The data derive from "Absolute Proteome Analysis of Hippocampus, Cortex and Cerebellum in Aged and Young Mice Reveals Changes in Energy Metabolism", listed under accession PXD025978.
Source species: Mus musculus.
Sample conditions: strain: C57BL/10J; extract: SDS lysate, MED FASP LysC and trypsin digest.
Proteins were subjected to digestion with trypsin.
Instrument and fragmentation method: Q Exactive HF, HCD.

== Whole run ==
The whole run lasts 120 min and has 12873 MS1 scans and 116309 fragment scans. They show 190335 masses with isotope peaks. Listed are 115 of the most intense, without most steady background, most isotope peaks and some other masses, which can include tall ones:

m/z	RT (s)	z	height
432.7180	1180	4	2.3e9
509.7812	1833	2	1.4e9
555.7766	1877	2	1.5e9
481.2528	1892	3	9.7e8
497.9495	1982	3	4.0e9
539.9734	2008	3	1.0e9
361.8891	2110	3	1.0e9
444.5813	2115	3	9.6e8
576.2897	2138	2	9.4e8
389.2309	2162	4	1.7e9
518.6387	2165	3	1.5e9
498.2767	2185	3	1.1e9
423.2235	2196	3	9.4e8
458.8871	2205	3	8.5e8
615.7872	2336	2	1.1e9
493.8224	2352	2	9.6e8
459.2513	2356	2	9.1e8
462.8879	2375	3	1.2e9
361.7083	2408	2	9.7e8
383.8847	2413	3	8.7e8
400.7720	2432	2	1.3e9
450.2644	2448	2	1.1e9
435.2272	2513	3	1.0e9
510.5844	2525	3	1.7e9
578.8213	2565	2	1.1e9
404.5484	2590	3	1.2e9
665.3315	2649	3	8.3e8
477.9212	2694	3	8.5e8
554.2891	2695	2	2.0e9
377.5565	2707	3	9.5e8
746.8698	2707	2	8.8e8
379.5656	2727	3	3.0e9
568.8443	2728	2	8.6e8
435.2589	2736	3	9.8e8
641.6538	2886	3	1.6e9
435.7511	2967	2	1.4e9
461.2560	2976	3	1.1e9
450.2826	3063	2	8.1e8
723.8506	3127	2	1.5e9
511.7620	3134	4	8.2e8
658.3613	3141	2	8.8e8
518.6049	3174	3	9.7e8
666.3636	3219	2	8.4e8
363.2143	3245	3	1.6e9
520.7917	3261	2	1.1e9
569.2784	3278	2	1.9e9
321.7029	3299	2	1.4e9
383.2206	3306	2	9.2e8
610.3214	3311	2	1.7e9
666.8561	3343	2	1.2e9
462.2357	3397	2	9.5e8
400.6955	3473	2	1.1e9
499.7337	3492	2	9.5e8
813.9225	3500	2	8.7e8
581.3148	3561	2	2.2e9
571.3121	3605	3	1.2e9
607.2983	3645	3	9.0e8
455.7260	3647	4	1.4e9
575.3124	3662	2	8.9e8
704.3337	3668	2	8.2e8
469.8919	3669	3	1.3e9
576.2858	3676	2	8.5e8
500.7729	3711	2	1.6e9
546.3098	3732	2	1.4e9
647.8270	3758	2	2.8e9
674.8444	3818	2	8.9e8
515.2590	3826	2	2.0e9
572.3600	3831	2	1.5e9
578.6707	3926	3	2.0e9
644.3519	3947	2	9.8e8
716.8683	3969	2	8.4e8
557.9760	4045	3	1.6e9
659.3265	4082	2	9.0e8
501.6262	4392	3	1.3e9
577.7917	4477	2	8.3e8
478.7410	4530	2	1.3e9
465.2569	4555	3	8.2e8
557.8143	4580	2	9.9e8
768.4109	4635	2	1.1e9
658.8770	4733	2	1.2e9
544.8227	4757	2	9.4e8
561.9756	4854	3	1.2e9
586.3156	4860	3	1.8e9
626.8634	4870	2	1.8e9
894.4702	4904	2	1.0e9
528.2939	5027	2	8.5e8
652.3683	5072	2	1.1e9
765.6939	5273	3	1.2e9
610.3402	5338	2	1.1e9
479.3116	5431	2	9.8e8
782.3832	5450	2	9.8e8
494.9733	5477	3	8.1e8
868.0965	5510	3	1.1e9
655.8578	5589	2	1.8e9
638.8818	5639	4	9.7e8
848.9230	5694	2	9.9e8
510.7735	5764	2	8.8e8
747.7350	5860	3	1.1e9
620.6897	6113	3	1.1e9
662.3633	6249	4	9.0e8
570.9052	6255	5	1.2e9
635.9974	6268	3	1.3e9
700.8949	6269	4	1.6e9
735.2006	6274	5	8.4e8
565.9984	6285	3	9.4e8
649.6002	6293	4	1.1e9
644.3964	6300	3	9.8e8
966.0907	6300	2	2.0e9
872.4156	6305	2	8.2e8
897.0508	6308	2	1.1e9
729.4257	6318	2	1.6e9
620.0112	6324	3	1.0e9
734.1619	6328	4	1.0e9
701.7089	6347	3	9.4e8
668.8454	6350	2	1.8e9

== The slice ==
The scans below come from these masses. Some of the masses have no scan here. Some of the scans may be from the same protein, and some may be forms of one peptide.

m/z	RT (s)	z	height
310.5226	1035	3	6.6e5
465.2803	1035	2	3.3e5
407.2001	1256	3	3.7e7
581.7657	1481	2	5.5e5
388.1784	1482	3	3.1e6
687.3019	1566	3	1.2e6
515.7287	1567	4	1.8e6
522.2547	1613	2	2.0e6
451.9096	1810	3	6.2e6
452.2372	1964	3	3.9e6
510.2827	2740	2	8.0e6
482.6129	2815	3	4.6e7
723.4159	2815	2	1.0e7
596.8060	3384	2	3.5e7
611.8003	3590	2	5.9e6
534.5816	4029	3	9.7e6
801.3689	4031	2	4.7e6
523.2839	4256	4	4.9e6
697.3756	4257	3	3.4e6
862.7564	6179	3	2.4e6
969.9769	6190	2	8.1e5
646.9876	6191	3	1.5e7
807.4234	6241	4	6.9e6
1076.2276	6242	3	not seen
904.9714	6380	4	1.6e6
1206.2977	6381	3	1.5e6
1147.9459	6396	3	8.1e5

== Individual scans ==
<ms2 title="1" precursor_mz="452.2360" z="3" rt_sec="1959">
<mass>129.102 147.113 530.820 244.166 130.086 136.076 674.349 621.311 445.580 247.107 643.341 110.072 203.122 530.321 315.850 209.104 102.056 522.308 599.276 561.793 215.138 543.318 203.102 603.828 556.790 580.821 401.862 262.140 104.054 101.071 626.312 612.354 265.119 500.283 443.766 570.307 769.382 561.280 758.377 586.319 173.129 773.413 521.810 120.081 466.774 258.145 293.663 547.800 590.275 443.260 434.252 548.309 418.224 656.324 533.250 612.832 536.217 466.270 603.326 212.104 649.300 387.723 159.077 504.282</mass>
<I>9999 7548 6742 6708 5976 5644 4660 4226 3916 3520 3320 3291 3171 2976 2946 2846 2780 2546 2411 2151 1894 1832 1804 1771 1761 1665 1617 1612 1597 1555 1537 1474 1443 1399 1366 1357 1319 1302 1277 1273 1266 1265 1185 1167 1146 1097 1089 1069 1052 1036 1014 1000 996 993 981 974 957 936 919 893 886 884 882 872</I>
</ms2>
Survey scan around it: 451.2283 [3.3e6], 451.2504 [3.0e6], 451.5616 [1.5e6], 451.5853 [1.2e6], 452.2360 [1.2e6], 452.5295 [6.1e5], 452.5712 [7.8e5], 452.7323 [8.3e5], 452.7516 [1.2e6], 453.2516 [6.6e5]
Peaks accounted for: {"102.056": "imm E", "129.102": "y_1-H2O", "130.086": "y_1-NH3", "147.113": "y_1", "215.138": "a_2", "262.140": "y_2", "293.663": "y_5²⁺", "500.283": "b_4", "556.790": "y_10²⁺", "586.319": "y_5", "621.311": "y_11²⁺", "626.312": "y_6-NH3", "643.341": "y_6", "769.382": "b_7"}
Rank 1: LERTPN[+0.9840]GPNIDK
Reliability: high, 98%
Competing matches: none
From: Heat shock protein 105 kDa (Hsph1, Q61699)

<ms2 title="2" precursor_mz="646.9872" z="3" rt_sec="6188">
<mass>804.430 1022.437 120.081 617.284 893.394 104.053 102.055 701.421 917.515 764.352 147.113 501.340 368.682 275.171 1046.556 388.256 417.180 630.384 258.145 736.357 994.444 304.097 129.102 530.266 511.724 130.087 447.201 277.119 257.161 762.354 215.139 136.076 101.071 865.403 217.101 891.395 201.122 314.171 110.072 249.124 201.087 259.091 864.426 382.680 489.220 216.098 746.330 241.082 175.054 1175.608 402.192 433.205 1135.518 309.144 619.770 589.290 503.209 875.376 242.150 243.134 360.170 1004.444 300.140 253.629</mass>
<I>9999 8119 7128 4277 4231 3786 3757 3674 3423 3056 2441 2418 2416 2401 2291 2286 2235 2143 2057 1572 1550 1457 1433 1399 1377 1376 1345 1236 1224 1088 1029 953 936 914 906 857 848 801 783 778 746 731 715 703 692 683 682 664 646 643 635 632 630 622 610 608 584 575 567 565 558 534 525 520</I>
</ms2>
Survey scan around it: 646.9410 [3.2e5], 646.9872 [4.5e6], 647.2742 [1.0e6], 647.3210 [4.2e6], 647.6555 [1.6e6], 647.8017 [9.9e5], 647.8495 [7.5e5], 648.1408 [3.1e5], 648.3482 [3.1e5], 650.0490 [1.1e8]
Peaks accounted for: {"101.071": "imm Q", "102.055": "imm E", "104.053": "imm M", "120.081": "imm F", "129.102": "y_1-H2O", "130.087": "y_1-NH3", "147.113": "y_1", "175.054": "int(CA)", "201.087": "int(AE)", "215.139": "int(EL-CO)", "216.098": "int(SQ)", "217.101": "int(LC)", "241.082": "int(EE-H2O)", "242.150": "int(LQ)", "243.134": "int(EL)", "249.124": "int(FE-CO)", "257.161": "y_2-H2O", "258.145": "y_2-NH3", "259.091": "int(EE)", "275.171": "y_2", "277.119": "int(FE)", "300.140": "b_5-H2O²⁺", "304.097": "int(CAE)", "309.144": "b_5²⁺", "314.171": "int(AEL)", "382.680": "b_6²⁺", "388.256": "y_3", "402.192": "b_3", "417.180": "int(ELCA)", "447.201": "b_7²⁺", "489.220": "b_4", "501.340": "y_4", "503.209": "b_8-NH3²⁺", "511.724": "b_8²⁺", "589.290": "a_5", "617.284": "b_5", "619.770": "b_10²⁺", "630.384": "y_5", "701.421": "y_6", "736.357": "a_6", "764.352": "b_6", "804.430": "y_7", "865.403": "a_7", "875.376": "b_7-H2O", "893.394": "b_7", "917.515": "y_8", "994.444": "a_8", "1022.437": "b_8", "1046.556": "y_9", "1135.518": "b_9", "1175.608": "y_10"}
Rank 1: MNRSQFEELCAELLQK
Reliability: high, 99%
Competing matches: none
From: Heat shock protein 105 kDa (Hsph1, Q61699)

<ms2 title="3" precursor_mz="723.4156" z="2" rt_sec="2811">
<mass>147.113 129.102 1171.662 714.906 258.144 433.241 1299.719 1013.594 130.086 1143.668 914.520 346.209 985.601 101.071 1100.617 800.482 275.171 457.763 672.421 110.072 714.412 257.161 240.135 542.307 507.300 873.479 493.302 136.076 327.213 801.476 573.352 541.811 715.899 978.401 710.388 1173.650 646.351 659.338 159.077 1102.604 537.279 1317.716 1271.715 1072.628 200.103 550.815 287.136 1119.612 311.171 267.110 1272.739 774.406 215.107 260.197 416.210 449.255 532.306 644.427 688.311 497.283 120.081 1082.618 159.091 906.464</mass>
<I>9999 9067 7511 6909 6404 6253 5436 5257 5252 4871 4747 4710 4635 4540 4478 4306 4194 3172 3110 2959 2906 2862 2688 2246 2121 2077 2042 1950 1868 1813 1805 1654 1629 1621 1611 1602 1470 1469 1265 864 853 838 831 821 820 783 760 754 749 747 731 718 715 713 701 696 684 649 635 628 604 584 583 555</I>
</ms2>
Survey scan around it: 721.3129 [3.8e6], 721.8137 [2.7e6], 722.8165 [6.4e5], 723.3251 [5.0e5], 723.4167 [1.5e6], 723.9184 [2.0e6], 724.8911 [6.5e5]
Peaks accounted for: {"101.071": "imm Q", "120.081": "imm F", "129.102": "y_1-H2O", "130.086": "y_1-NH3", "147.113": "y_1", "159.077": "int(SA)", "200.103": "int(AQ)", "257.161": "y_2-H2O", "258.144": "y_2-NH3", "275.171": "y_2", "287.136": "int(SAQ)", "327.213": "b_3", "346.209": "y_3", "416.210": "y_4-NH3", "433.241": "y_4", "449.255": "b_8-NH3²⁺", "457.763": "b_8²⁺", "507.300": "b_9²⁺", "532.306": "y_5", "541.811": "b_10-H2O²⁺", "542.307": "b_10-NH3²⁺", "550.815": "b_10²⁺", "573.352": "b_5", "644.427": "a_6", "646.351": "y_6", "672.421": "b_6", "714.412": "p-H2O²⁺", "714.906": "p-NH3²⁺", "774.406": "y_7", "800.482": "b_7", "873.479": "y_8", "914.520": "b_8", "985.601": "a_9", "1013.594": "b_9", "1072.628": "a_10", "1082.618": "b_10-H2O", "1100.617": "b_10", "1102.604": "y_10-NH3", "1119.612": "y_10", "1143.668": "a_11", "1171.662": "b_11", "1271.715": "a_12", "1299.719": "b_12"}
Rank 1: IGRFVVQNVSAQK
Reliability: high, 99%
Competing matches: none
From: Heat shock protein 105 kDa (Hsph1, Q61699)

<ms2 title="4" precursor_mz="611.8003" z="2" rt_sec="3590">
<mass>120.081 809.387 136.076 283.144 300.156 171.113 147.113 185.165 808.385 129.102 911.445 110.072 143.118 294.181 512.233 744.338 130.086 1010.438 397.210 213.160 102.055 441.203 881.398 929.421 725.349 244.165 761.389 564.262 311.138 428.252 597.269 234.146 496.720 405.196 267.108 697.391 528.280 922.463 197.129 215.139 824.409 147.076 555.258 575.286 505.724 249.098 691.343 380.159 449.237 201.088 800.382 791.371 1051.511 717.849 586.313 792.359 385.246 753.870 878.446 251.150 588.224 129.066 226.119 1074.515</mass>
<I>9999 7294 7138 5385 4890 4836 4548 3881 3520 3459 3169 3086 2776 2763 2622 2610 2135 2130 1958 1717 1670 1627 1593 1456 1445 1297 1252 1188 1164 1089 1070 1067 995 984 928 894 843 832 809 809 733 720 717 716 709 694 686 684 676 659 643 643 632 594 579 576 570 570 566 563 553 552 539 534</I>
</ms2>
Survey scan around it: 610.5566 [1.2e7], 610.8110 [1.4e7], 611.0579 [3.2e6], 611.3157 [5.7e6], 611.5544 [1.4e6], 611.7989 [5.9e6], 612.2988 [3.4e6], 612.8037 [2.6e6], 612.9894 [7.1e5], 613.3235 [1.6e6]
Peaks accounted for: {"102.055": "imm E", "110.072": "imm H", "120.081": "imm F", "129.102": "y_1-H2O", "130.086": "y_1-NH3", "147.113": "y_1", "185.165": "a_2", "213.160": "b_2", "294.181": "y_2", "441.203": "y_7²⁺", "496.720": "y_8-H2O²⁺", "505.724": "y_8²⁺", "555.258": "y_9²⁺", "597.269": "y_5", "744.338": "y_6", "800.382": "b_7", "881.398": "y_7", "929.421": "b_8", "1010.438": "y_8"}
Rank 1: LVEHFCAEFK
Reliability: high, 99%
Competing matches: none
From: Heat shock protein 105 kDa (Hsph1, Q61699)
Another precursor seems to contribute: FYSVNVDYSK [z=2] - y_2 234.146, b_2 311.138, y_3 397.210, y_4 512.233, y_6 725.349, y_8 911.445, y_9 1074.515

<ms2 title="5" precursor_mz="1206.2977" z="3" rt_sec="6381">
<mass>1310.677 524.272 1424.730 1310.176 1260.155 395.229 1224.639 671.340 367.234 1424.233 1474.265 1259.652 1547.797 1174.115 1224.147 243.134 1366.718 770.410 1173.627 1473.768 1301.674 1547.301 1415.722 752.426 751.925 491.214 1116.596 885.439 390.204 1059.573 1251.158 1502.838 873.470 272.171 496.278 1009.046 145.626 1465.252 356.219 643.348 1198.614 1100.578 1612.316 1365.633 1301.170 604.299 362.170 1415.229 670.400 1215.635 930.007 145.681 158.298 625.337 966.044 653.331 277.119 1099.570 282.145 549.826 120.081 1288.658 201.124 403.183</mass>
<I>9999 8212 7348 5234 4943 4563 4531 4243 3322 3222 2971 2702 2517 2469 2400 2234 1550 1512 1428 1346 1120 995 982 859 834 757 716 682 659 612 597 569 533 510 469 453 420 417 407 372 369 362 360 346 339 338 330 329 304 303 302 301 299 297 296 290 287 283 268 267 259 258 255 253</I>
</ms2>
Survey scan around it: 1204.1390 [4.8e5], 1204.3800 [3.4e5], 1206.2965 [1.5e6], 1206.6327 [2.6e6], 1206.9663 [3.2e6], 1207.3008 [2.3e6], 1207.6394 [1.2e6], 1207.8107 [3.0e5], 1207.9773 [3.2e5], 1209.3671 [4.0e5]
Peaks accounted for: {"120.081": "imm F", "201.124": "int(TV)", "243.134": "int(LE)", "272.171": "y_2", "277.119": "int(EF)", "282.145": "b_3", "356.219": "int(LLE)", "362.170": "int(FVD)", "367.234": "a_4", "390.204": "int(LEF)", "395.229": "b_4", "491.214": "int(EFVD)", "496.278": "a_5", "524.272": "b_5", "549.826": "y_10²⁺", "643.348": "a_6", "653.331": "b_6-H2O", "670.400": "y_12²⁺", "671.340": "b_6", "751.925": "y_13²⁺", "752.426": "y_13²⁺+i", "770.410": "b_7", "873.470": "y_15²⁺", "885.439": "b_8", "930.007": "y_16²⁺", "1009.046": "y_18²⁺", "1059.573": "y_19²⁺", "1099.570": "b_10", "1100.578": "b_10+i", "1116.596": "y_20²⁺", "1173.627": "y_21²⁺", "1215.635": "y_22-NH3²⁺", "1224.147": "y_22²⁺", "1224.639": "y_22²⁺+i", "1251.158": "y_23-NH3²⁺", "1259.652": "y_23²⁺", "1260.155": "y_23²⁺+i", "1301.170": "y_24-H2O²⁺", "1301.674": "y_24-NH3²⁺", "1310.176": "y_24²⁺", "1310.677": "y_24²⁺+i", "1366.718": "y_25²⁺", "1415.229": "y_26-H2O²⁺", "1415.722": "y_26-NH3²⁺", "1424.233": "y_26²⁺", "1424.730": "y_26²⁺+i", "1465.252": "y_27-NH3²⁺", "1473.768": "y_27²⁺", "1474.265": "y_27²⁺+i", "1502.838": "y_13", "1547.301": "y_28²⁺", "1547.797": "y_28²⁺+i"}
Rank 1: [-17.0265]-QGLLEFVDITATNNTSAIQDYLQQLTGARTVPR
Reliability: high, 99%
Competing matches: none
From: Glutaredoxin-1 (Glrx, Q9QUH0)

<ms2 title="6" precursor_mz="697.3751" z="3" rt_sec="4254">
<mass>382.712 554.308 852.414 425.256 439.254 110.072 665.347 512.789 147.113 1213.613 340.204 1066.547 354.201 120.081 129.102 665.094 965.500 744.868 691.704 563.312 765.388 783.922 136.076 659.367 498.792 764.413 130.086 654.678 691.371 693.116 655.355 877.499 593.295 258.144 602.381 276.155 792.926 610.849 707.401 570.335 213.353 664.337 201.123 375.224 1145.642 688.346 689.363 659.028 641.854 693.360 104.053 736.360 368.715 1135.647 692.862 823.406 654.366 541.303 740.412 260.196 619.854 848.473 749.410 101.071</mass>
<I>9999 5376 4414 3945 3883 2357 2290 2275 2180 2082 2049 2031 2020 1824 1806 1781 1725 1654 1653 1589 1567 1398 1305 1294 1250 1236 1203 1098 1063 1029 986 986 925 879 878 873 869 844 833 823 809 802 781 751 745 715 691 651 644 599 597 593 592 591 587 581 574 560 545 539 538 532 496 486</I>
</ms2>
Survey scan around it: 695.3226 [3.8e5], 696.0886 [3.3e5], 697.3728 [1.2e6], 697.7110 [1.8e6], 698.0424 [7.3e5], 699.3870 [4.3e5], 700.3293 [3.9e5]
Peaks accounted for: {"104.053": "imm M", "110.072": "imm H", "120.081": "b_2-NH3²⁺", "129.102": "y_1-H2O", "130.086": "y_1-NH3", "147.113": "y_1", "201.123": "int(IS)", "258.144": "y_2-H2O", "276.155": "y_2", "354.201": "b_6²⁺", "375.224": "y_3", "382.712": "b_7²⁺", "439.254": "b_8²⁺", "512.789": "b_9²⁺", "554.308": "b_10-H2O²⁺", "563.312": "b_10²⁺", "570.335": "b_5", "593.295": "y_5", "610.849": "b_11-H2O²⁺", "619.854": "b_11²⁺", "654.366": "b_12-H2O²⁺", "664.337": "y_6", "691.371": "p-H2O³⁺", "691.704": "p-NH3³⁺", "707.401": "b_6", "740.412": "b_14-H2O²⁺", "749.410": "b_14²⁺", "764.413": "b_7", "765.388": "y_7", "783.922": "b_15-H2O²⁺", "792.926": "b_15²⁺", "852.414": "y_8", "877.499": "b_8", "965.500": "y_9", "1066.547": "y_10", "1213.613": "y_11"}
Rank 1: VRVNTHGIFTISTASMVEK
Reliability: high, 99%
Competing matches: none
From: Heat shock protein 105 kDa (Hsph1, Q61699)

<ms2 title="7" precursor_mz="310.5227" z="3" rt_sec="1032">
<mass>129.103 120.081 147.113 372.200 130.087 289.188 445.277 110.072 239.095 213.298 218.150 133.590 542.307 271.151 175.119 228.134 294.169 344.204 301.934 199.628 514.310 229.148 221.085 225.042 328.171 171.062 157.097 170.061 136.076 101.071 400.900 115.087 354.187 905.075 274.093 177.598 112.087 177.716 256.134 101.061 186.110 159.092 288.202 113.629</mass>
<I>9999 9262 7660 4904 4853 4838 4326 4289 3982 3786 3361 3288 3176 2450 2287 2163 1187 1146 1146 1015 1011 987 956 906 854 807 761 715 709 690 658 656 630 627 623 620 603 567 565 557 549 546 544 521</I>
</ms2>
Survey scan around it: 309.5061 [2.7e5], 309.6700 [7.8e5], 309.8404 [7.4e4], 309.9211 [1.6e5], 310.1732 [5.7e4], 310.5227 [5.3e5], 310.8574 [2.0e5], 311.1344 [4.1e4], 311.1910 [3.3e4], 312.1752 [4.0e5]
Peaks accounted for: {"112.087": "imm R-NH3", "129.103": "y_1-H2O", "130.087": "y_1-NH3", "147.113": "y_1", "177.598": "b_3-H2O²⁺", "218.150": "y_2", "228.134": "int(GVA)", "271.151": "b_2", "289.188": "y_3", "344.204": "a_3", "354.187": "b_3-H2O", "372.200": "b_3", "445.277": "y_5", "514.310": "a_5", "542.307": "b_5"}
Rank 1: NRTIGVAAK
Reliability: high, 99%
Competing matches: none
From: Heat shock protein 105 kDa (Hsph1, Q61699)

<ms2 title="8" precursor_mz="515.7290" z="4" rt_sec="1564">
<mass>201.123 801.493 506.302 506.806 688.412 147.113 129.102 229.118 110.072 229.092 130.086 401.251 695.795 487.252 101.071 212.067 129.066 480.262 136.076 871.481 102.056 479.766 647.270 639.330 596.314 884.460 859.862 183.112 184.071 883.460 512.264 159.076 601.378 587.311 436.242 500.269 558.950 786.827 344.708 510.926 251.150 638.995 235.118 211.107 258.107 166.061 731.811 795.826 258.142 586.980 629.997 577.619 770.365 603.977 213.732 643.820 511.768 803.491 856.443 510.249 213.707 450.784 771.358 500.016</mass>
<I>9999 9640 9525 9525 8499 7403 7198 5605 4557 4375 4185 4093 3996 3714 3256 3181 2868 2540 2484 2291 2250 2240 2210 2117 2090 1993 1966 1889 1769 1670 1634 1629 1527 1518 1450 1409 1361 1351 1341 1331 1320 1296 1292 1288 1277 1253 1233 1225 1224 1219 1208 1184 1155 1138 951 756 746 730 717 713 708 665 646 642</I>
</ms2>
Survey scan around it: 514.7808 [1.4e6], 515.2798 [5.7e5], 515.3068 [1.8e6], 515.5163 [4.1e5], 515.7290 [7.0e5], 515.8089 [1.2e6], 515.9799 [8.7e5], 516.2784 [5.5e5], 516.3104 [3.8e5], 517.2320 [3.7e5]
Peaks accounted for: {"101.071": "imm Q", "102.056": "imm E", "110.072": "imm H", "129.102": "y_1-H2O", "130.086": "y_1-NH3", "147.113": "y_1", "212.067": "b_2-NH3", "229.092": "b_2", "258.107": "int(GAE)", "258.142": "y_2-H2O", "487.252": "y_4", "647.270": "y_11²⁺", "695.795": "y_12²⁺", "786.827": "y_14-H2O²⁺", "795.826": "y_14²⁺", "859.862": "y_16²⁺"}
Rank 1: NNLGAEAPHQN[+0.9840]GECHPNEK
Reliability: medium, 70%
Competing matches: none
From: Heat shock protein 105 kDa (Hsph1, Q61699), if the peptide is right

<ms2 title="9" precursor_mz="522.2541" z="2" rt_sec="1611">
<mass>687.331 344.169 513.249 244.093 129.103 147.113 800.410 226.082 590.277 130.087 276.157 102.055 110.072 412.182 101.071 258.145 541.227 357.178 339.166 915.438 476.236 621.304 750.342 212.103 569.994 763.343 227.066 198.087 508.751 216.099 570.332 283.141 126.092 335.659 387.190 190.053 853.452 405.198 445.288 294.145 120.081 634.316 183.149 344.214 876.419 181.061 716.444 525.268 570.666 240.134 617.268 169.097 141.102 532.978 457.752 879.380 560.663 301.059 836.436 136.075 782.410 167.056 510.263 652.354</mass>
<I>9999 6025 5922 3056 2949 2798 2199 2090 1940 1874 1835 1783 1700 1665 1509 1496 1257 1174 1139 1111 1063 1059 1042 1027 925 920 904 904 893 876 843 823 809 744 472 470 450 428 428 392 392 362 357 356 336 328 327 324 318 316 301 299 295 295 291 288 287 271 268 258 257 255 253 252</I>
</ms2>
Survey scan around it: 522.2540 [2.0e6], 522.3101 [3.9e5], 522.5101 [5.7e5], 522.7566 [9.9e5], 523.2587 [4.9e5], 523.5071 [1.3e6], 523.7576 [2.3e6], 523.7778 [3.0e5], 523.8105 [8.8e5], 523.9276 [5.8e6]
Peaks accounted for: {"101.071": "a_1", "102.055": "imm E", "129.103": "y_1-H2O", "130.087": "y_1-NH3", "147.113": "y_1", "212.103": "int(PN)", "216.099": "a_2", "226.082": "b_2-H2O", "227.066": "b_2-NH3", "244.093": "b_2", "258.145": "y_2-H2O", "276.157": "y_2", "283.141": "int(PNA)", "335.659": "y_6-NH3²⁺", "339.166": "b_3-H2O", "344.169": "y_6²⁺", "357.178": "b_3", "387.190": "y_3-H2O", "405.198": "y_3", "412.182": "int(PNAE)", "476.236": "y_4", "513.249": "p-H2O²⁺", "541.227": "int(PNAEE)", "590.277": "y_5", "621.304": "b_6-H2O", "687.331": "y_6", "750.342": "b_7-H2O", "782.410": "y_7-H2O", "800.410": "y_7", "879.380": "b_8-H2O", "915.438": "y_8"}
Rank 1: QDLPNAEEK
Reliability: high, 99%
Competing matches: none
From: Heat shock protein 105 kDa (Hsph1, Q61699)

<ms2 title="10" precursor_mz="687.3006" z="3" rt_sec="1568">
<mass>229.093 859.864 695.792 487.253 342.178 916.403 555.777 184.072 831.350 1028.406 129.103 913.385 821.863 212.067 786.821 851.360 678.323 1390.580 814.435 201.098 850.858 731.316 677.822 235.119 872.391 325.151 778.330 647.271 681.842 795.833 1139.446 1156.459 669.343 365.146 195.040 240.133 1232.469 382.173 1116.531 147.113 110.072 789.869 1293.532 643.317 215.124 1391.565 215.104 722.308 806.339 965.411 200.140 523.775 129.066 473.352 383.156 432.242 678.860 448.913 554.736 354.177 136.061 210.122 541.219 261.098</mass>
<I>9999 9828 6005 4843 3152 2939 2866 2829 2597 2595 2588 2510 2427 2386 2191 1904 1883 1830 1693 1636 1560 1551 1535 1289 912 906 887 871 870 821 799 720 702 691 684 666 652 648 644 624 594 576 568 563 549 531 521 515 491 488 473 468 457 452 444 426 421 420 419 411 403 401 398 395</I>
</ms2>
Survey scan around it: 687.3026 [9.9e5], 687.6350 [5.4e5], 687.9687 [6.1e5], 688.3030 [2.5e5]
Peaks accounted for: {"110.072": "imm H", "129.066": "int(GA)", "129.103": "y_1-H2O", "147.113": "y_1", "201.098": "a_2", "212.067": "b_2-NH3", "229.093": "b_2", "235.119": "int(PH)", "325.151": "b_3-NH3", "342.178": "b_3", "382.173": "b_4-NH3", "487.253": "y_4", "647.271": "y_11²⁺", "695.792": "y_12²⁺", "722.308": "y_13-H2O²⁺", "731.316": "y_13²⁺", "778.330": "b_15-H2O²⁺", "786.821": "y_14-H2O²⁺", "795.833": "y_14²⁺", "831.350": "y_15²⁺", "850.858": "y_16-H2O²⁺", "851.360": "y_16-NH3²⁺", "859.864": "y_16²⁺", "913.385": "y_8", "916.403": "y_17²⁺", "1028.406": "y_9", "1139.446": "y_10-NH3", "1156.459": "y_10", "1293.532": "y_11", "1390.580": "y_12"}
Rank 1: NNLGAEAPHQN[+0.9840]GECHPNEK
Reliability: high, 99%
Competing matches: none
From: Heat shock protein 105 kDa (Hsph1, Q61699)

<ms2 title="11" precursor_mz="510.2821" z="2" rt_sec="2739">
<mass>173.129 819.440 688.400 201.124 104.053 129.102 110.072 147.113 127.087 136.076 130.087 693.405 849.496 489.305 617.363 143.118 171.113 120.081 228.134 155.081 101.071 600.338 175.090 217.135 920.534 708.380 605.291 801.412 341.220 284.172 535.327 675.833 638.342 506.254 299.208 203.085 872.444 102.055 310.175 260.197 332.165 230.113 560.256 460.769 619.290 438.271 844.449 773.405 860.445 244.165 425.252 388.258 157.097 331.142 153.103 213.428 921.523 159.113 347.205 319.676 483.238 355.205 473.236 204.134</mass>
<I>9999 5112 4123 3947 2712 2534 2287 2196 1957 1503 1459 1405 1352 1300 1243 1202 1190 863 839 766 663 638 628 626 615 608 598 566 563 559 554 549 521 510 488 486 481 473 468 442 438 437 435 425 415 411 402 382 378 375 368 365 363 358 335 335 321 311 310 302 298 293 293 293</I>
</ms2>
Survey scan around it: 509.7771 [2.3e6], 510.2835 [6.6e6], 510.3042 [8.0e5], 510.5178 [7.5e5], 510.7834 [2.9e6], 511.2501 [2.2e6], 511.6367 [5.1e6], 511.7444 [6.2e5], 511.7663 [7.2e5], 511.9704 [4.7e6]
Peaks accounted for: {"101.071": "imm Q", "104.053": "imm M", "129.102": "y_1-H2O", "130.087": "y_1-NH3", "147.113": "y_1", "173.129": "a_2", "175.090": "int(MA-CO)", "201.124": "b_2", "203.085": "int(MA)", "230.113": "int(QT)", "260.197": "y_2", "331.142": "int(MAQ)", "332.165": "b_3", "388.258": "y_3", "489.305": "y_4", "600.338": "y_5-NH3", "617.363": "y_5", "688.400": "y_6", "819.440": "y_7"}
Rank 1: SLMAQTQLK
Reliability: high, 99%
Competing matches: none
From: Heat shock protein 105 kDa (Hsph1, Q61699)

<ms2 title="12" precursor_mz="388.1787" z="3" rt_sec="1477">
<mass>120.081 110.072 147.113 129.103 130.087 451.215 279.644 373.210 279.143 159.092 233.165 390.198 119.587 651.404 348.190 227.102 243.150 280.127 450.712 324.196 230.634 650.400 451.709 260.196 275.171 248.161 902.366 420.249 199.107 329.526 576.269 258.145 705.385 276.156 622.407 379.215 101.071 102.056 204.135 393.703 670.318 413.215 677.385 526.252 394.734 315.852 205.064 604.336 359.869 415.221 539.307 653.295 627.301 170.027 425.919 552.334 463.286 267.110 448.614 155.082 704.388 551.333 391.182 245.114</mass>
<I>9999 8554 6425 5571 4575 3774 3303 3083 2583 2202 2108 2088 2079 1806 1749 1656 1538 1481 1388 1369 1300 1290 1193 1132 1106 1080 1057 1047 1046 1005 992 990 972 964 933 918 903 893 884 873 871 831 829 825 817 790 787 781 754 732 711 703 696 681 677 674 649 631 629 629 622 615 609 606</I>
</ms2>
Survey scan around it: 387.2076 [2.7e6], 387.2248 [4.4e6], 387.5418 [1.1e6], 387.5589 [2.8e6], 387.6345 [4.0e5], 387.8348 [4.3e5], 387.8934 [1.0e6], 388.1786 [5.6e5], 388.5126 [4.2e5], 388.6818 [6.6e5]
Peaks accounted for: {"101.071": "imm Q", "102.056": "imm E", "110.072": "imm H", "120.081": "imm F", "129.103": "y_1-H2O", "130.087": "y_1-NH3", "147.113": "y_1", "233.165": "a_2", "243.150": "b_2-H2O", "258.145": "y_2-H2O", "276.156": "y_2", "391.182": "y_6-H2O²⁺", "413.215": "y_3", "653.295": "y_5-NH3", "670.318": "y_5", "902.366": "y_7"}
Rank 1: FICEQEHEK
Reliability: high, 99%
Competing matches: none
From: Heat shock protein 105 kDa (Hsph1, Q61699)

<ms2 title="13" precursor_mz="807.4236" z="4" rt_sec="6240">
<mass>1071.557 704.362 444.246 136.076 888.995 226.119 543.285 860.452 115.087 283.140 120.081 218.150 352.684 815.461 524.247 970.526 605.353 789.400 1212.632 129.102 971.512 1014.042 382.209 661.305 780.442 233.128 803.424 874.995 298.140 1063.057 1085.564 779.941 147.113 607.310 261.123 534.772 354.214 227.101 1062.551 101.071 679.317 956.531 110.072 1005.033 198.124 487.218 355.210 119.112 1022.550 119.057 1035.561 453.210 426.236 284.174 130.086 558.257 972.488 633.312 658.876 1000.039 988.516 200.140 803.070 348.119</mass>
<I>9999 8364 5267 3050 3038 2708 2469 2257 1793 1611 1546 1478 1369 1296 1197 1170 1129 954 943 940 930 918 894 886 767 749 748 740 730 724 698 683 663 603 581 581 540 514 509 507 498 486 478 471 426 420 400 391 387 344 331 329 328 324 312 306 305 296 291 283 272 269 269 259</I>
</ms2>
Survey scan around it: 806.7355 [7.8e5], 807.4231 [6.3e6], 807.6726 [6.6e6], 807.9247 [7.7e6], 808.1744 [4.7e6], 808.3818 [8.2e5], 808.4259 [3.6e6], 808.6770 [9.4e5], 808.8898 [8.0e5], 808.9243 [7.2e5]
Peaks accounted for: {"101.071": "imm Q", "120.081": "imm F", "129.102": "y_1-H2O", "130.086": "y_1-NH3", "136.076": "imm Y", "147.113": "y_1", "198.124": "int(PQ-CO)", "200.140": "y_2-H2O", "218.150": "y_2", "226.119": "int(PQ)", "227.101": "int(PE)", "233.128": "int(PY-CO)", "261.123": "int(PY)", "283.140": "int(PQG)", "298.140": "int(PEA)", "352.684": "y_6²⁺", "382.209": "int(PQGV)", "426.236": "y_4-H2O", "444.246": "y_4", "487.218": "int(PYPE)", "534.772": "y_10-NH3²⁺", "543.285": "y_10²⁺", "558.257": "int(PYPEA)", "607.310": "y_5", "658.876": "b_11²⁺", "704.362": "y_6", "779.941": "b_13²⁺", "780.442": "b_13²⁺+i", "803.424": "y_7", "815.461": "b_14²⁺", "860.452": "y_8", "888.995": "b_15²⁺", "970.526": "b_16²⁺", "988.516": "y_9", "1005.033": "b_17-H2O²⁺", "1014.042": "b_17²⁺", "1062.551": "b_18-H2O²⁺", "1063.057": "b_18-H2O²⁺+i", "1071.557": "b_18²⁺", "1085.564": "y_10", "1212.632": "b_21²⁺"}
Rank 1: VLTFLRRGPFELEAFYSDPQGVPYPEAK
Reliability: high, 99%
Competing matches: none
From: Heat shock protein 105 kDa (Hsph1, Q61699)

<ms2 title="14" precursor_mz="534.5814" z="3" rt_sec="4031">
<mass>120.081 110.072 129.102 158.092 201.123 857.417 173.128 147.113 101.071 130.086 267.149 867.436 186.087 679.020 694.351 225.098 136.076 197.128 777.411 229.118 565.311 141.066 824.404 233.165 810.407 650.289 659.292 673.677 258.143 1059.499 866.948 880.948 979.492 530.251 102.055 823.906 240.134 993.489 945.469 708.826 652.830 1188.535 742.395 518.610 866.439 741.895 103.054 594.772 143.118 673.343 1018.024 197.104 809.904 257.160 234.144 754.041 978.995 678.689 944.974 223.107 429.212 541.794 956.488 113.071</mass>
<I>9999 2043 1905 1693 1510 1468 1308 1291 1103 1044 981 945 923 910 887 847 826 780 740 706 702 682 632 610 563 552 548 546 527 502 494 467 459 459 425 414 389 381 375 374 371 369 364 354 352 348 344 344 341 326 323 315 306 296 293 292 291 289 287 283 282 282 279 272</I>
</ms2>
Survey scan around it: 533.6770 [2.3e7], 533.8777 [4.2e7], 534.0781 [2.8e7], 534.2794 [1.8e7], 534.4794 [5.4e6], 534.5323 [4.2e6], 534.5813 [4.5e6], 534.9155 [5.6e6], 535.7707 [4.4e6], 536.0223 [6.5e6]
Peaks accounted for: {"102.055": "imm E", "120.081": "imm F", "129.102": "y_1-H2O", "130.086": "y_1-NH3", "136.076": "imm Y", "147.113": "y_1", "158.092": "a_2", "186.087": "b_2", "201.123": "int(VE-CO)", "229.118": "int(VE)", "257.160": "a_3", "429.212": "y_6²⁺", "530.251": "y_8²⁺", "565.311": "y_4", "594.772": "y_9²⁺", "650.289": "y_10-H2O²⁺", "659.292": "y_10²⁺", "694.351": "y_5", "708.826": "y_11²⁺", "857.417": "y_6", "956.488": "y_7", "1059.499": "y_8", "1188.535": "y_9"}
Rank 1: NAVEECVYEFRDK
Reliability: high, 99%
Competing matches: none
From: Heat shock protein 105 kDa (Hsph1, Q61699)

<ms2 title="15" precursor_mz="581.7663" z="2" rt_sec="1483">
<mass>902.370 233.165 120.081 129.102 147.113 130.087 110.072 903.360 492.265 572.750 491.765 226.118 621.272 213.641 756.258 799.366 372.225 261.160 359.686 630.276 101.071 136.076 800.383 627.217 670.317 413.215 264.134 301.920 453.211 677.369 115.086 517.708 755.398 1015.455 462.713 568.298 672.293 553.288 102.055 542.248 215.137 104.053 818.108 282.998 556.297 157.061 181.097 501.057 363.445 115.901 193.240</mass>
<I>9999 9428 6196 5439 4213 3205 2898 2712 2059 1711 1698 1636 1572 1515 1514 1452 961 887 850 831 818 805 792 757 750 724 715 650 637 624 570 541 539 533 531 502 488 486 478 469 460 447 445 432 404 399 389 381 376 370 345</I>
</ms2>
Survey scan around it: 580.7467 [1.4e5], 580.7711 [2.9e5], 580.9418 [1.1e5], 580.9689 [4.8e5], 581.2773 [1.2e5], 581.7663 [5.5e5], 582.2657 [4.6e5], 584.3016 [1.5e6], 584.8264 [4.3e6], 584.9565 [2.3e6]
Same neutral mass as scan 12, in a different charge state and at about the same time. The peaks in common include that scan's y_1, y_3, y_5 and y_7.
Peaks accounted for: {"101.071": "imm Q", "102.055": "imm E", "110.072": "imm H", "120.081": "imm F", "129.102": "y_1-H2O", "130.087": "y_1-NH3", "147.113": "y_1", "233.165": "a_2", "261.160": "b_2", "413.215": "y_3", "621.272": "b_5", "670.317": "y_5", "799.366": "y_6", "902.370": "y_7", "1015.455": "y_8"}
Rank 1: FICEQEHEK
Reliability: high, 99%
Competing matches: none
From: Heat shock protein 105 kDa (Hsph1, Q61699)

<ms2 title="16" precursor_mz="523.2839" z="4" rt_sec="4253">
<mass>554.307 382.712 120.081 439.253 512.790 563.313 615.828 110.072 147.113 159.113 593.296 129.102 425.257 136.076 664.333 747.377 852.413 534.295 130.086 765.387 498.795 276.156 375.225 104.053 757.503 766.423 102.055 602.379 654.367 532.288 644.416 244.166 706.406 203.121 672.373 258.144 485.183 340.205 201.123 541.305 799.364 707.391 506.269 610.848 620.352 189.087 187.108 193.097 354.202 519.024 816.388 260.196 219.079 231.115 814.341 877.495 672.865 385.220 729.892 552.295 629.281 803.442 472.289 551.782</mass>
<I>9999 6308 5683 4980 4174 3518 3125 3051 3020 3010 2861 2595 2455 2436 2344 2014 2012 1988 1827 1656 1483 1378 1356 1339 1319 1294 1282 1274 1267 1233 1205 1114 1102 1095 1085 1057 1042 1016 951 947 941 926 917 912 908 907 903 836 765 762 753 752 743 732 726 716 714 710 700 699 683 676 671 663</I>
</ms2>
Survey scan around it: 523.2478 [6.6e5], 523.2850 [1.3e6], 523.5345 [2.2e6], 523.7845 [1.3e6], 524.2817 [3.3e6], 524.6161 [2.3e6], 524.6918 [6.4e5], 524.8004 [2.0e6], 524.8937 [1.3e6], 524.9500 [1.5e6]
Same neutral mass as scan 6, in a different charge state and at about the same time. Recurring here: scan 6's b_10²⁺, y_1, y_2, y_3, y_5, y_6, y_7 and y_8.
Peaks accounted for: {"102.055": "imm E", "104.053": "imm M", "110.072": "imm H", "120.081": "b_2-NH3²⁺", "129.102": "y_1-H2O", "130.086": "y_1-NH3", "147.113": "y_1", "189.087": "int(ST)", "201.123": "int(IS)", "203.121": "int(MV-CO)", "219.079": "int(SM)", "231.115": "int(MV)", "258.144": "y_2-H2O", "276.156": "y_2", "354.202": "b_6²⁺", "375.225": "y_3", "382.712": "b_7²⁺", "439.253": "b_8²⁺", "506.269": "y_4", "512.790": "b_9²⁺", "519.024": "p-NH3⁴⁺", "554.307": "b_10-H2O²⁺", "563.313": "b_10²⁺", "593.296": "y_5", "610.848": "b_11-H2O²⁺", "654.367": "b_12-H2O²⁺", "664.333": "y_6", "707.391": "b_6", "765.387": "y_7", "852.413": "y_8", "877.495": "b_8"}
Rank 1: VRVNTHGIFTISTASMVEK
Reliability: high, 99%
Competing matches: none
From: Heat shock protein 105 kDa (Hsph1, Q61699)

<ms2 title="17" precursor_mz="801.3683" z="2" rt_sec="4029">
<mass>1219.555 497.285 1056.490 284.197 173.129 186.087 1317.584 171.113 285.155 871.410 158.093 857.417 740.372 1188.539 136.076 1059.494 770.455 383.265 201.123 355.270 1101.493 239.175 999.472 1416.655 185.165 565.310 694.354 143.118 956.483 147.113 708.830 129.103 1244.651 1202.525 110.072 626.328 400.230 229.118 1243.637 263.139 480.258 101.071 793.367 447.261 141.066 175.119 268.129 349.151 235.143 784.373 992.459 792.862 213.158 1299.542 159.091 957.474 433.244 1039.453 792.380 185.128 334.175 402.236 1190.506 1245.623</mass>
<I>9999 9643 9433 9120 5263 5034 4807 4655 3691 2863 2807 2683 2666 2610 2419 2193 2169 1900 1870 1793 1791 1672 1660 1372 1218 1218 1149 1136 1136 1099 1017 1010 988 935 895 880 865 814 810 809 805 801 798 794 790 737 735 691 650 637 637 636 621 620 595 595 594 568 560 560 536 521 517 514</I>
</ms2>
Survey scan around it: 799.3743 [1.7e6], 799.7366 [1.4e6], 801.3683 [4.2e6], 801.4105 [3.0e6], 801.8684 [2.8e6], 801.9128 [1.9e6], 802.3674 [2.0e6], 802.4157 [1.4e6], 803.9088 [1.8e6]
The same neutral mass as scan 14, in a different charge state and at about the same time. The peaks in common include that scan's y_1, y_4, y_5, y_6, y_7, y_8, y_9 and y_11²⁺.
Peaks accounted for: {"129.103": "y_1-H2O", "136.076": "imm Y", "147.113": "y_1", "158.093": "a_2", "186.087": "b_2", "268.129": "b_3-NH3", "285.155": "b_3", "400.230": "y_3-H2O", "565.310": "y_4", "694.354": "y_5", "708.830": "y_11²⁺", "792.862": "p-NH3²⁺", "793.367": "p-NH3²⁺+i", "857.417": "y_6", "956.483": "y_7", "1059.494": "y_8", "1188.539": "y_9", "1317.584": "y_10", "1416.655": "y_11"}
Rank 1: NAVEECVYEFRDK
Reliability: high, 99%
Competing matches: none
From: Heat shock protein 105 kDa (Hsph1, Q61699)
Another precursor seems to contribute: VALVYGQMNEPPGAR [z=2] - b_2 171.113, y_1 175.119, b_3 284.197, b_4 383.265, y_5 497.285, y_6 626.328, y_7 740.372, y_8 871.410, y_9 999.472, y_10 1056.490, y_11 1219.555

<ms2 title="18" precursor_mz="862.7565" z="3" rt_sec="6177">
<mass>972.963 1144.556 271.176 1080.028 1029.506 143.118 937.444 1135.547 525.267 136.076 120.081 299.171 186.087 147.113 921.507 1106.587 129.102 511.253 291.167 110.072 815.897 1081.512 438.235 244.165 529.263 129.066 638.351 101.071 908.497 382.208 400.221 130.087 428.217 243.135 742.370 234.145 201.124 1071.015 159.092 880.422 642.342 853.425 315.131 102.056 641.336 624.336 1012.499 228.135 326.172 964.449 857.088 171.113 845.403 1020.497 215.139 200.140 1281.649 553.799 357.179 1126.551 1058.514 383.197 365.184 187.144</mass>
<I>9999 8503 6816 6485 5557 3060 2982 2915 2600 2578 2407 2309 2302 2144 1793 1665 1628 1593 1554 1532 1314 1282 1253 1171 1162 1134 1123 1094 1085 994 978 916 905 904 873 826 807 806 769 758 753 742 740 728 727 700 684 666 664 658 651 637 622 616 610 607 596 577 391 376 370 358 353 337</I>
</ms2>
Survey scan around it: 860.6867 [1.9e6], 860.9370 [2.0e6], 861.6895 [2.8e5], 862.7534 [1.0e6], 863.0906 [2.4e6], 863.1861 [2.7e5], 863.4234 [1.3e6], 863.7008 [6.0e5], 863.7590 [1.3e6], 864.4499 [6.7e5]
Peaks accounted for: {"101.071": "a_2", "102.056": "imm E", "120.081": "imm F", "129.066": "b_2", "129.102": "y_1-H2O", "130.087": "y_1-NH3", "143.118": "int(GI-CO)", "147.113": "y_1", "171.113": "int(GI)", "186.087": "b_3", "187.144": "int(TI-CO)", "201.124": "int(IS)", "215.139": "int(TI)", "228.135": "int(GGI)", "234.145": "y_2", "243.135": "int(IE)", "271.176": "a_4", "291.167": "y_3", "299.171": "b_4", "315.131": "int(ANE)", "357.179": "int(GGIE)", "400.221": "a_5", "428.217": "b_5", "438.235": "y_4", "511.253": "b_6-H2O", "525.267": "y_5", "529.263": "b_6", "624.336": "b_7-H2O", "638.351": "y_6", "641.336": "y_12²⁺", "642.342": "b_7", "742.370": "y_14²⁺", "815.897": "y_15²⁺", "857.088": "p-NH3³⁺", "880.422": "y_16²⁺", "921.507": "y_9", "937.444": "y_17²⁺", "964.449": "y_18-NH3²⁺", "972.963": "y_18²⁺", "1020.497": "y_19-H2O²⁺", "1029.506": "y_19²⁺", "1071.015": "y_20-H2O²⁺", "1080.028": "y_20²⁺", "1135.547": "y_21-H2O²⁺", "1144.556": "y_21²⁺"}
Rank 1: AGGIETIANEFSDRCTPSVISFGSK
Reliability: high, 99%
Competing matches: none
From: Heat shock protein 105 kDa (Hsph1, Q61699)

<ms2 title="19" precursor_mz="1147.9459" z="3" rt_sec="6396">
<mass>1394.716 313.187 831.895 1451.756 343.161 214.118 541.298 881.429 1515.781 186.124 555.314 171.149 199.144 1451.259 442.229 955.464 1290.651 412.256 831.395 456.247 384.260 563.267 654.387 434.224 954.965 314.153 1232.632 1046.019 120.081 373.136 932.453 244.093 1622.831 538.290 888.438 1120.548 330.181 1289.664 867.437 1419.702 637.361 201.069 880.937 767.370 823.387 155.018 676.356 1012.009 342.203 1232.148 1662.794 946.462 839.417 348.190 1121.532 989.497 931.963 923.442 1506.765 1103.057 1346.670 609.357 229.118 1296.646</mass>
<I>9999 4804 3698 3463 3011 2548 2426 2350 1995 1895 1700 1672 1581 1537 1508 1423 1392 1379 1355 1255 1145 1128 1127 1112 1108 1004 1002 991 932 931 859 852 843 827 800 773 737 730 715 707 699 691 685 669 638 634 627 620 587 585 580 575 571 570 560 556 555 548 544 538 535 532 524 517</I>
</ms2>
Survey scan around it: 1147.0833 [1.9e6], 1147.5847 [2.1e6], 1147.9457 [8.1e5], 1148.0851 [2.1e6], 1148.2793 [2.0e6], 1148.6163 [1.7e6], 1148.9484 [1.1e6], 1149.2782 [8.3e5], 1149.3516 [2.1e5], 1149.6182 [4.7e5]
Peaks accounted for: {"171.149": "a_2", "186.124": "y_2-H2O", "199.144": "b_2", "214.118": "int(VN)", "229.118": "int(VE)", "313.187": "b_3", "342.203": "int(VEL)", "343.161": "int(NVE)", "384.260": "a_4", "412.256": "b_4", "434.224": "y_4", "442.229": "int(VNVE)", "456.247": "int(NVEL)", "541.298": "b_5", "563.267": "y_5", "637.361": "b_6-NH3", "654.387": "b_6", "676.356": "y_6", "839.417": "y_7", "867.437": "y_15-H2O²⁺", "931.963": "y_16-NH3²⁺", "1232.148": "y_21²⁺", "1296.646": "y_22²⁺", "1394.716": "y_24²⁺", "1451.259": "y_25²⁺", "1451.756": "y_25²⁺+i", "1506.765": "y_26-H2O²⁺", "1515.781": "y_26²⁺"}
Rank 1: VVNVELPVEANLVWQLGRDLLNMYIETEGK
Reliability: fairly high, 90%
Competing matches: none
From: Heat shock protein 105 kDa (Hsph1, Q61699)

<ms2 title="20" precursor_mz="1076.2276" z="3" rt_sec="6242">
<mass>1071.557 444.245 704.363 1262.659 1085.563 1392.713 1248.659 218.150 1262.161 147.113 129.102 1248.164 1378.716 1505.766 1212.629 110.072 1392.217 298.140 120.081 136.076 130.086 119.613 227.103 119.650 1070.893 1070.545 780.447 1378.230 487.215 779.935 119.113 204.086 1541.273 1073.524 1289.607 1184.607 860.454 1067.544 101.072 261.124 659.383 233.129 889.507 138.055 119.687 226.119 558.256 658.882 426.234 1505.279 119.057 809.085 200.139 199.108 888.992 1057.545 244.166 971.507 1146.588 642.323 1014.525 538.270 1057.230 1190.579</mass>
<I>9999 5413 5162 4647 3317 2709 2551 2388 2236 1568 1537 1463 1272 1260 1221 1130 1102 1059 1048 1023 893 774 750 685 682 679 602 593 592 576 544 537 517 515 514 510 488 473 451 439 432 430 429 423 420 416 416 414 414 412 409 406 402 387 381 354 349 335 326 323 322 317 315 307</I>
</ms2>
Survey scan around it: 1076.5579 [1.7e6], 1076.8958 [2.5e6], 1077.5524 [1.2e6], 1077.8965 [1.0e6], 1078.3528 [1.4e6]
Same neutral mass as scan 13, in a different charge state and at about the same time. Shared peaks include scan 13's b_18²⁺, b_21²⁺, y_1, y_2, y_4, y_6, y_8 and y_10.
Peaks accounted for: {"101.072": "imm Q", "120.081": "imm F", "129.102": "y_1-H2O", "130.086": "y_1-NH3", "136.076": "imm Y", "147.113": "y_1", "199.108": "int(PE-CO)", "200.139": "y_2-H2O", "218.150": "y_2", "226.119": "int(PQ)", "227.103": "int(PE)", "233.129": "int(PY-CO)", "261.124": "int(PY)", "298.140": "int(PEA)", "426.234": "y_4-H2O", "444.245": "y_4", "558.256": "int(PYPEA)", "642.323": "int(PQGVPY)", "658.882": "b_11²⁺", "659.383": "b_11²⁺+i", "704.363": "y_6", "779.935": "b_13²⁺", "860.454": "y_8", "888.992": "b_15²⁺", "1067.544": "y_10-H2O", "1070.545": "p-NH3³⁺", "1071.557": "b_18²⁺", "1085.563": "y_10", "1212.629": "b_21²⁺", "1262.161": "b_22²⁺", "1262.659": "b_22²⁺+i", "1392.217": "b_24²⁺", "1392.713": "b_24²⁺+i", "1505.279": "b_26²⁺"}
Rank 1: VLTFLRRGPFELEAFYSDPQGVPYPEAK
Reliability: fairly high, 90%
Competing matches: none
From: Heat shock protein 105 kDa (Hsph1, Q61699)

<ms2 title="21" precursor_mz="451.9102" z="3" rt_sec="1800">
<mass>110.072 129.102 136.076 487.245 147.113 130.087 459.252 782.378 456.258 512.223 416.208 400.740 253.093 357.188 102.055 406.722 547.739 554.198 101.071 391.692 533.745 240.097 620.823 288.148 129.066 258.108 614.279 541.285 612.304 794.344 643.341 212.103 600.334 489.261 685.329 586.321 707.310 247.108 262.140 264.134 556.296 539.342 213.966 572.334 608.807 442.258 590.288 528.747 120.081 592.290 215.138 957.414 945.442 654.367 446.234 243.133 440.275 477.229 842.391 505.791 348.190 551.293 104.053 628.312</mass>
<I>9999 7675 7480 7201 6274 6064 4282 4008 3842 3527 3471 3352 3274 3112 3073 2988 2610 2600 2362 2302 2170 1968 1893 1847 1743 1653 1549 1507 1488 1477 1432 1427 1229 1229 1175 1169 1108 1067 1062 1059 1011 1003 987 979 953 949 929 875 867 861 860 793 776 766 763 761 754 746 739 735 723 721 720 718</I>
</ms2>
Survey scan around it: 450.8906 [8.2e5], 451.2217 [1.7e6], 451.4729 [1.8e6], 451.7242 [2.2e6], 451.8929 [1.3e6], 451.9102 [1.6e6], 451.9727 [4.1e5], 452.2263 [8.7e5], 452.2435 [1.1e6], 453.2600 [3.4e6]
Compared with scan 1, this peptide measures about 0.98 Da lighter. Shared peaks include scan 1's y_1, y_2, y_5 and y_6. Shifted by that mass, divided by the ion's charge: that scan's y_10²⁺ to 556.296, y_11²⁺ to 620.823.
Peaks accounted for: {"102.055": "imm E", "129.102": "y_1-H2O", "130.087": "y_1-NH3", "147.113": "y_1", "215.138": "a_2", "243.133": "b_2", "262.140": "y_2", "446.234": "p-NH3³⁺", "489.261": "y_4", "556.296": "y_10²⁺", "586.321": "y_5", "612.304": "y_11-NH3²⁺", "620.823": "y_11²⁺", "643.341": "y_6"}
Rank 1: LERTPNGPNIDK
Reliability: high, 99%
Competing matches: none
From: Heat shock protein 105 kDa (Hsph1, Q61699)
Another precursor seems to contribute: RMQALEQYPAHENSK [z=4] - b_2 288.148, y_3 348.190, b_3 416.208, y_4 477.229, b_4 487.245, y_6 685.329, y_7 782.378, y_8 945.442

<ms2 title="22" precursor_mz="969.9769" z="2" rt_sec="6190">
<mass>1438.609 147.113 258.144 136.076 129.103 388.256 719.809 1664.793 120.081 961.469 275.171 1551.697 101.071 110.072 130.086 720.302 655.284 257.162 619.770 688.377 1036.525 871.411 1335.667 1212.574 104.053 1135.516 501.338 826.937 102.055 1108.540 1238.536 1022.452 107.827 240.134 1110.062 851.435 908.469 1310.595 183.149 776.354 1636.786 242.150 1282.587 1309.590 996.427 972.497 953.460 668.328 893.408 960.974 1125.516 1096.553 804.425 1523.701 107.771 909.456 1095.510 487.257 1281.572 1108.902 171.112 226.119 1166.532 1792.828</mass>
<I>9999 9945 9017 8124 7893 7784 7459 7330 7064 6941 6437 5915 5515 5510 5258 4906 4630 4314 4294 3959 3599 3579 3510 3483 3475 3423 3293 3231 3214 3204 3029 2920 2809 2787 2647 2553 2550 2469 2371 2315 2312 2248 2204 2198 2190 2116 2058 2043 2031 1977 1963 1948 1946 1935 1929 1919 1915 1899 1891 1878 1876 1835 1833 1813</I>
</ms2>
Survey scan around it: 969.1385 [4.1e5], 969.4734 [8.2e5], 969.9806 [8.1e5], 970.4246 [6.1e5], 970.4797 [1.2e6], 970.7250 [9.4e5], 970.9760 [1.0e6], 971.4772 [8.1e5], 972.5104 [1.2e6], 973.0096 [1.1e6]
Same neutral mass as scan 2, at another charge and at about the same time. Shared peaks include scan 2's b_8, b_9, b_10²⁺, y_1, y_2, y_3, y_4 and y_7.
Peaks accounted for: {"101.071": "imm Q", "102.055": "imm E", "104.053": "imm M", "120.081": "imm F", "129.103": "y_1-H2O", "130.086": "y_1-NH3", "147.113": "y_1", "242.150": "int(LQ)", "257.162": "y_2-H2O", "258.144": "y_2-NH3", "275.171": "y_2", "388.256": "y_3", "501.338": "y_4", "619.770": "b_10²⁺", "655.284": "b_11²⁺", "719.809": "b_12²⁺", "776.354": "b_13²⁺", "804.425": "y_7", "893.408": "b_7", "960.974": "p-H2O²⁺", "961.469": "p-NH3²⁺", "1022.452": "b_8", "1135.516": "b_9", "1238.536": "b_10", "1281.572": "a_11", "1309.590": "b_11", "1310.595": "b_11+i", "1438.609": "b_12", "1523.701": "a_13", "1551.697": "b_13", "1636.786": "a_14", "1664.793": "b_14", "1792.828": "b_15"}
Rank 1: MNRSQFEELCAELLQK
Reliability: high, 99%
Competing matches: none
From: Heat shock protein 105 kDa (Hsph1, Q61699)

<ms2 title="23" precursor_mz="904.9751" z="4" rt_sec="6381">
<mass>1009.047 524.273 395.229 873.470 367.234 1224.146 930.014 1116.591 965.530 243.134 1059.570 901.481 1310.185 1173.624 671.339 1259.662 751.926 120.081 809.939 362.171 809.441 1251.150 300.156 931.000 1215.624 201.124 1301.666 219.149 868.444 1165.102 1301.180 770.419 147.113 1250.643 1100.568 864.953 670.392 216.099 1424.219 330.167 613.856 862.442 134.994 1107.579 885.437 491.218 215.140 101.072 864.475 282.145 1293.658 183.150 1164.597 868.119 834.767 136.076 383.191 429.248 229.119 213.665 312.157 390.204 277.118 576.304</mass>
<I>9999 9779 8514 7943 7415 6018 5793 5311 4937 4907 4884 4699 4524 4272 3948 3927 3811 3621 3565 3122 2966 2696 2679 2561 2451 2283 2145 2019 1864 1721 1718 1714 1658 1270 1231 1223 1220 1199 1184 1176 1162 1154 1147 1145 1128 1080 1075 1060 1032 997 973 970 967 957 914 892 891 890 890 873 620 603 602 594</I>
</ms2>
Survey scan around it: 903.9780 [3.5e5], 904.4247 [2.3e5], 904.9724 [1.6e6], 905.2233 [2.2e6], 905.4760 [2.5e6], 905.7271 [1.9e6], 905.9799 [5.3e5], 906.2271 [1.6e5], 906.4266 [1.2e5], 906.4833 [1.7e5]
The same neutral mass as scan 5, at another charge and at about the same time. The peaks in common include scan 5's y_18²⁺, y_19²⁺, y_20²⁺, y_21²⁺, y_22²⁺, y_23²⁺, y_24²⁺ and y_26²⁺.
Peaks accounted for: {"101.072": "imm Q", "120.081": "imm F", "136.076": "imm Y", "201.124": "int(TV)", "215.140": "int(IT)", "216.099": "int(TN)", "229.119": "int(DI)", "243.134": "int(LE)", "277.118": "int(EF)", "282.145": "b_3", "312.157": "int(DIT-H2O)", "330.167": "int(DIT)", "362.171": "int(FVD)", "367.234": "a_4", "390.204": "int(LEF)", "395.229": "b_4", "429.248": "y_8²⁺", "491.218": "int(EFVD)", "524.273": "b_5", "613.856": "y_11²⁺", "670.392": "y_12²⁺", "671.339": "b_6", "751.926": "y_13²⁺", "770.419": "b_7", "809.441": "y_14²⁺", "809.939": "y_14²⁺+i", "864.475": "y_15-H2O²⁺", "864.953": "y_15-NH3²⁺", "873.470": "y_15²⁺", "885.437": "b_8", "930.014": "y_16²⁺", "965.530": "y_17²⁺", "1009.047": "y_18²⁺", "1059.570": "y_19²⁺", "1107.579": "y_20-H2O²⁺", "1116.591": "y_20²⁺", "1164.597": "y_21-H2O²⁺", "1165.102": "y_21-NH3²⁺", "1173.624": "y_21²⁺", "1215.624": "y_22-NH3²⁺", "1224.146": "y_22²⁺", "1250.643": "y_23-H2O²⁺", "1251.150": "y_23-NH3²⁺", "1259.662": "y_23²⁺", "1301.180": "y_24-H2O²⁺", "1301.666": "y_24-NH3²⁺", "1310.185": "y_24²⁺", "1424.219": "y_26²⁺"}
Rank 1: [-17.0265]-QGLLEFVDITATNNTSAIQDYLQQLTGARTVPR
Reliability: high, 99%
Competing matches: none
From: Glutaredoxin-1 (Glrx, Q9QUH0)

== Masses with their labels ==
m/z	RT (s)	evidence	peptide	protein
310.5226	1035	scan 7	NRTIGVAAK	Hsph1
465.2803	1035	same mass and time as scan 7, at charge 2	NRTIGVAAK	Hsph1
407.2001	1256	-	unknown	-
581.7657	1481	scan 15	FICEQEHEK	Hsph1
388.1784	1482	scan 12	FICEQEHEK	Hsph1
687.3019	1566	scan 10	NNLGAEAPHQN[+0.9840]GECHPNEK	Hsph1
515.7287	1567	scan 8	NNLGAEAPHQN[+0.9840]GECHPNEK (uncertain)	Hsph1, if the peptide is right
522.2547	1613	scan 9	QDLPNAEEK	Hsph1
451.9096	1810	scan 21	LERTPNGPNIDK	Hsph1
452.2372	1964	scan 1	LERTPN[+0.9840]GPNIDK	Hsph1
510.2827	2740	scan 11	SLMAQTQLK	Hsph1
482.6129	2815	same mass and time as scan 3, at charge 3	IGRFVVQNVSAQK	Hsph1
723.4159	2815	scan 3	IGRFVVQNVSAQK	Hsph1
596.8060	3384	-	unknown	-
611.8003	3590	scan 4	LVEHFCAEFK	Hsph1
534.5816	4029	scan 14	NAVEECVYEFRDK	Hsph1
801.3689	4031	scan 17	NAVEECVYEFRDK	Hsph1
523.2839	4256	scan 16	VRVNTHGIFTISTASMVEK	Hsph1
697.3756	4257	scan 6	VRVNTHGIFTISTASMVEK	Hsph1
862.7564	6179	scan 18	AGGIETIANEFSDRCTPSVISFGSK	Hsph1
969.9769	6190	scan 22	MNRSQFEELCAELLQK	Hsph1
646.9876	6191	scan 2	MNRSQFEELCAELLQK	Hsph1
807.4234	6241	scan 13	VLTFLRRGPFELEAFYSDPQGVPYPEAK	Hsph1
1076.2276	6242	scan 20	VLTFLRRGPFELEAFYSDPQGVPYPEAK	Hsph1
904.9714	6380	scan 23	[-17.0265]-QGLLEFVDITATNNTSAIQDYLQQLTGARTVPR	Glrx
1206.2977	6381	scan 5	[-17.0265]-QGLLEFVDITATNNTSAIQDYLQQLTGARTVPR	Glrx
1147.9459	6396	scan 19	VVNVELPVEANLVWQLGRDLLNMYIETEGK	Hsph1

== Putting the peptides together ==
- Scans 1, 2, 3, 4, 6, 7, 9, 10, 11, 12, 13, 14, 15, 16, 17, 18, 19, 20, 21 and 22: 14 peptides of Heat shock protein 105 kDa (Hsph1, Q61699). These scans cover residues 20-53, 186-194, 240-249, 301-316, 323-331, 431-471, 482-500, 592-621, 637-649, 657-665, 813-824 and 832-850 of its 858 residues. Scan 8 may belong here too.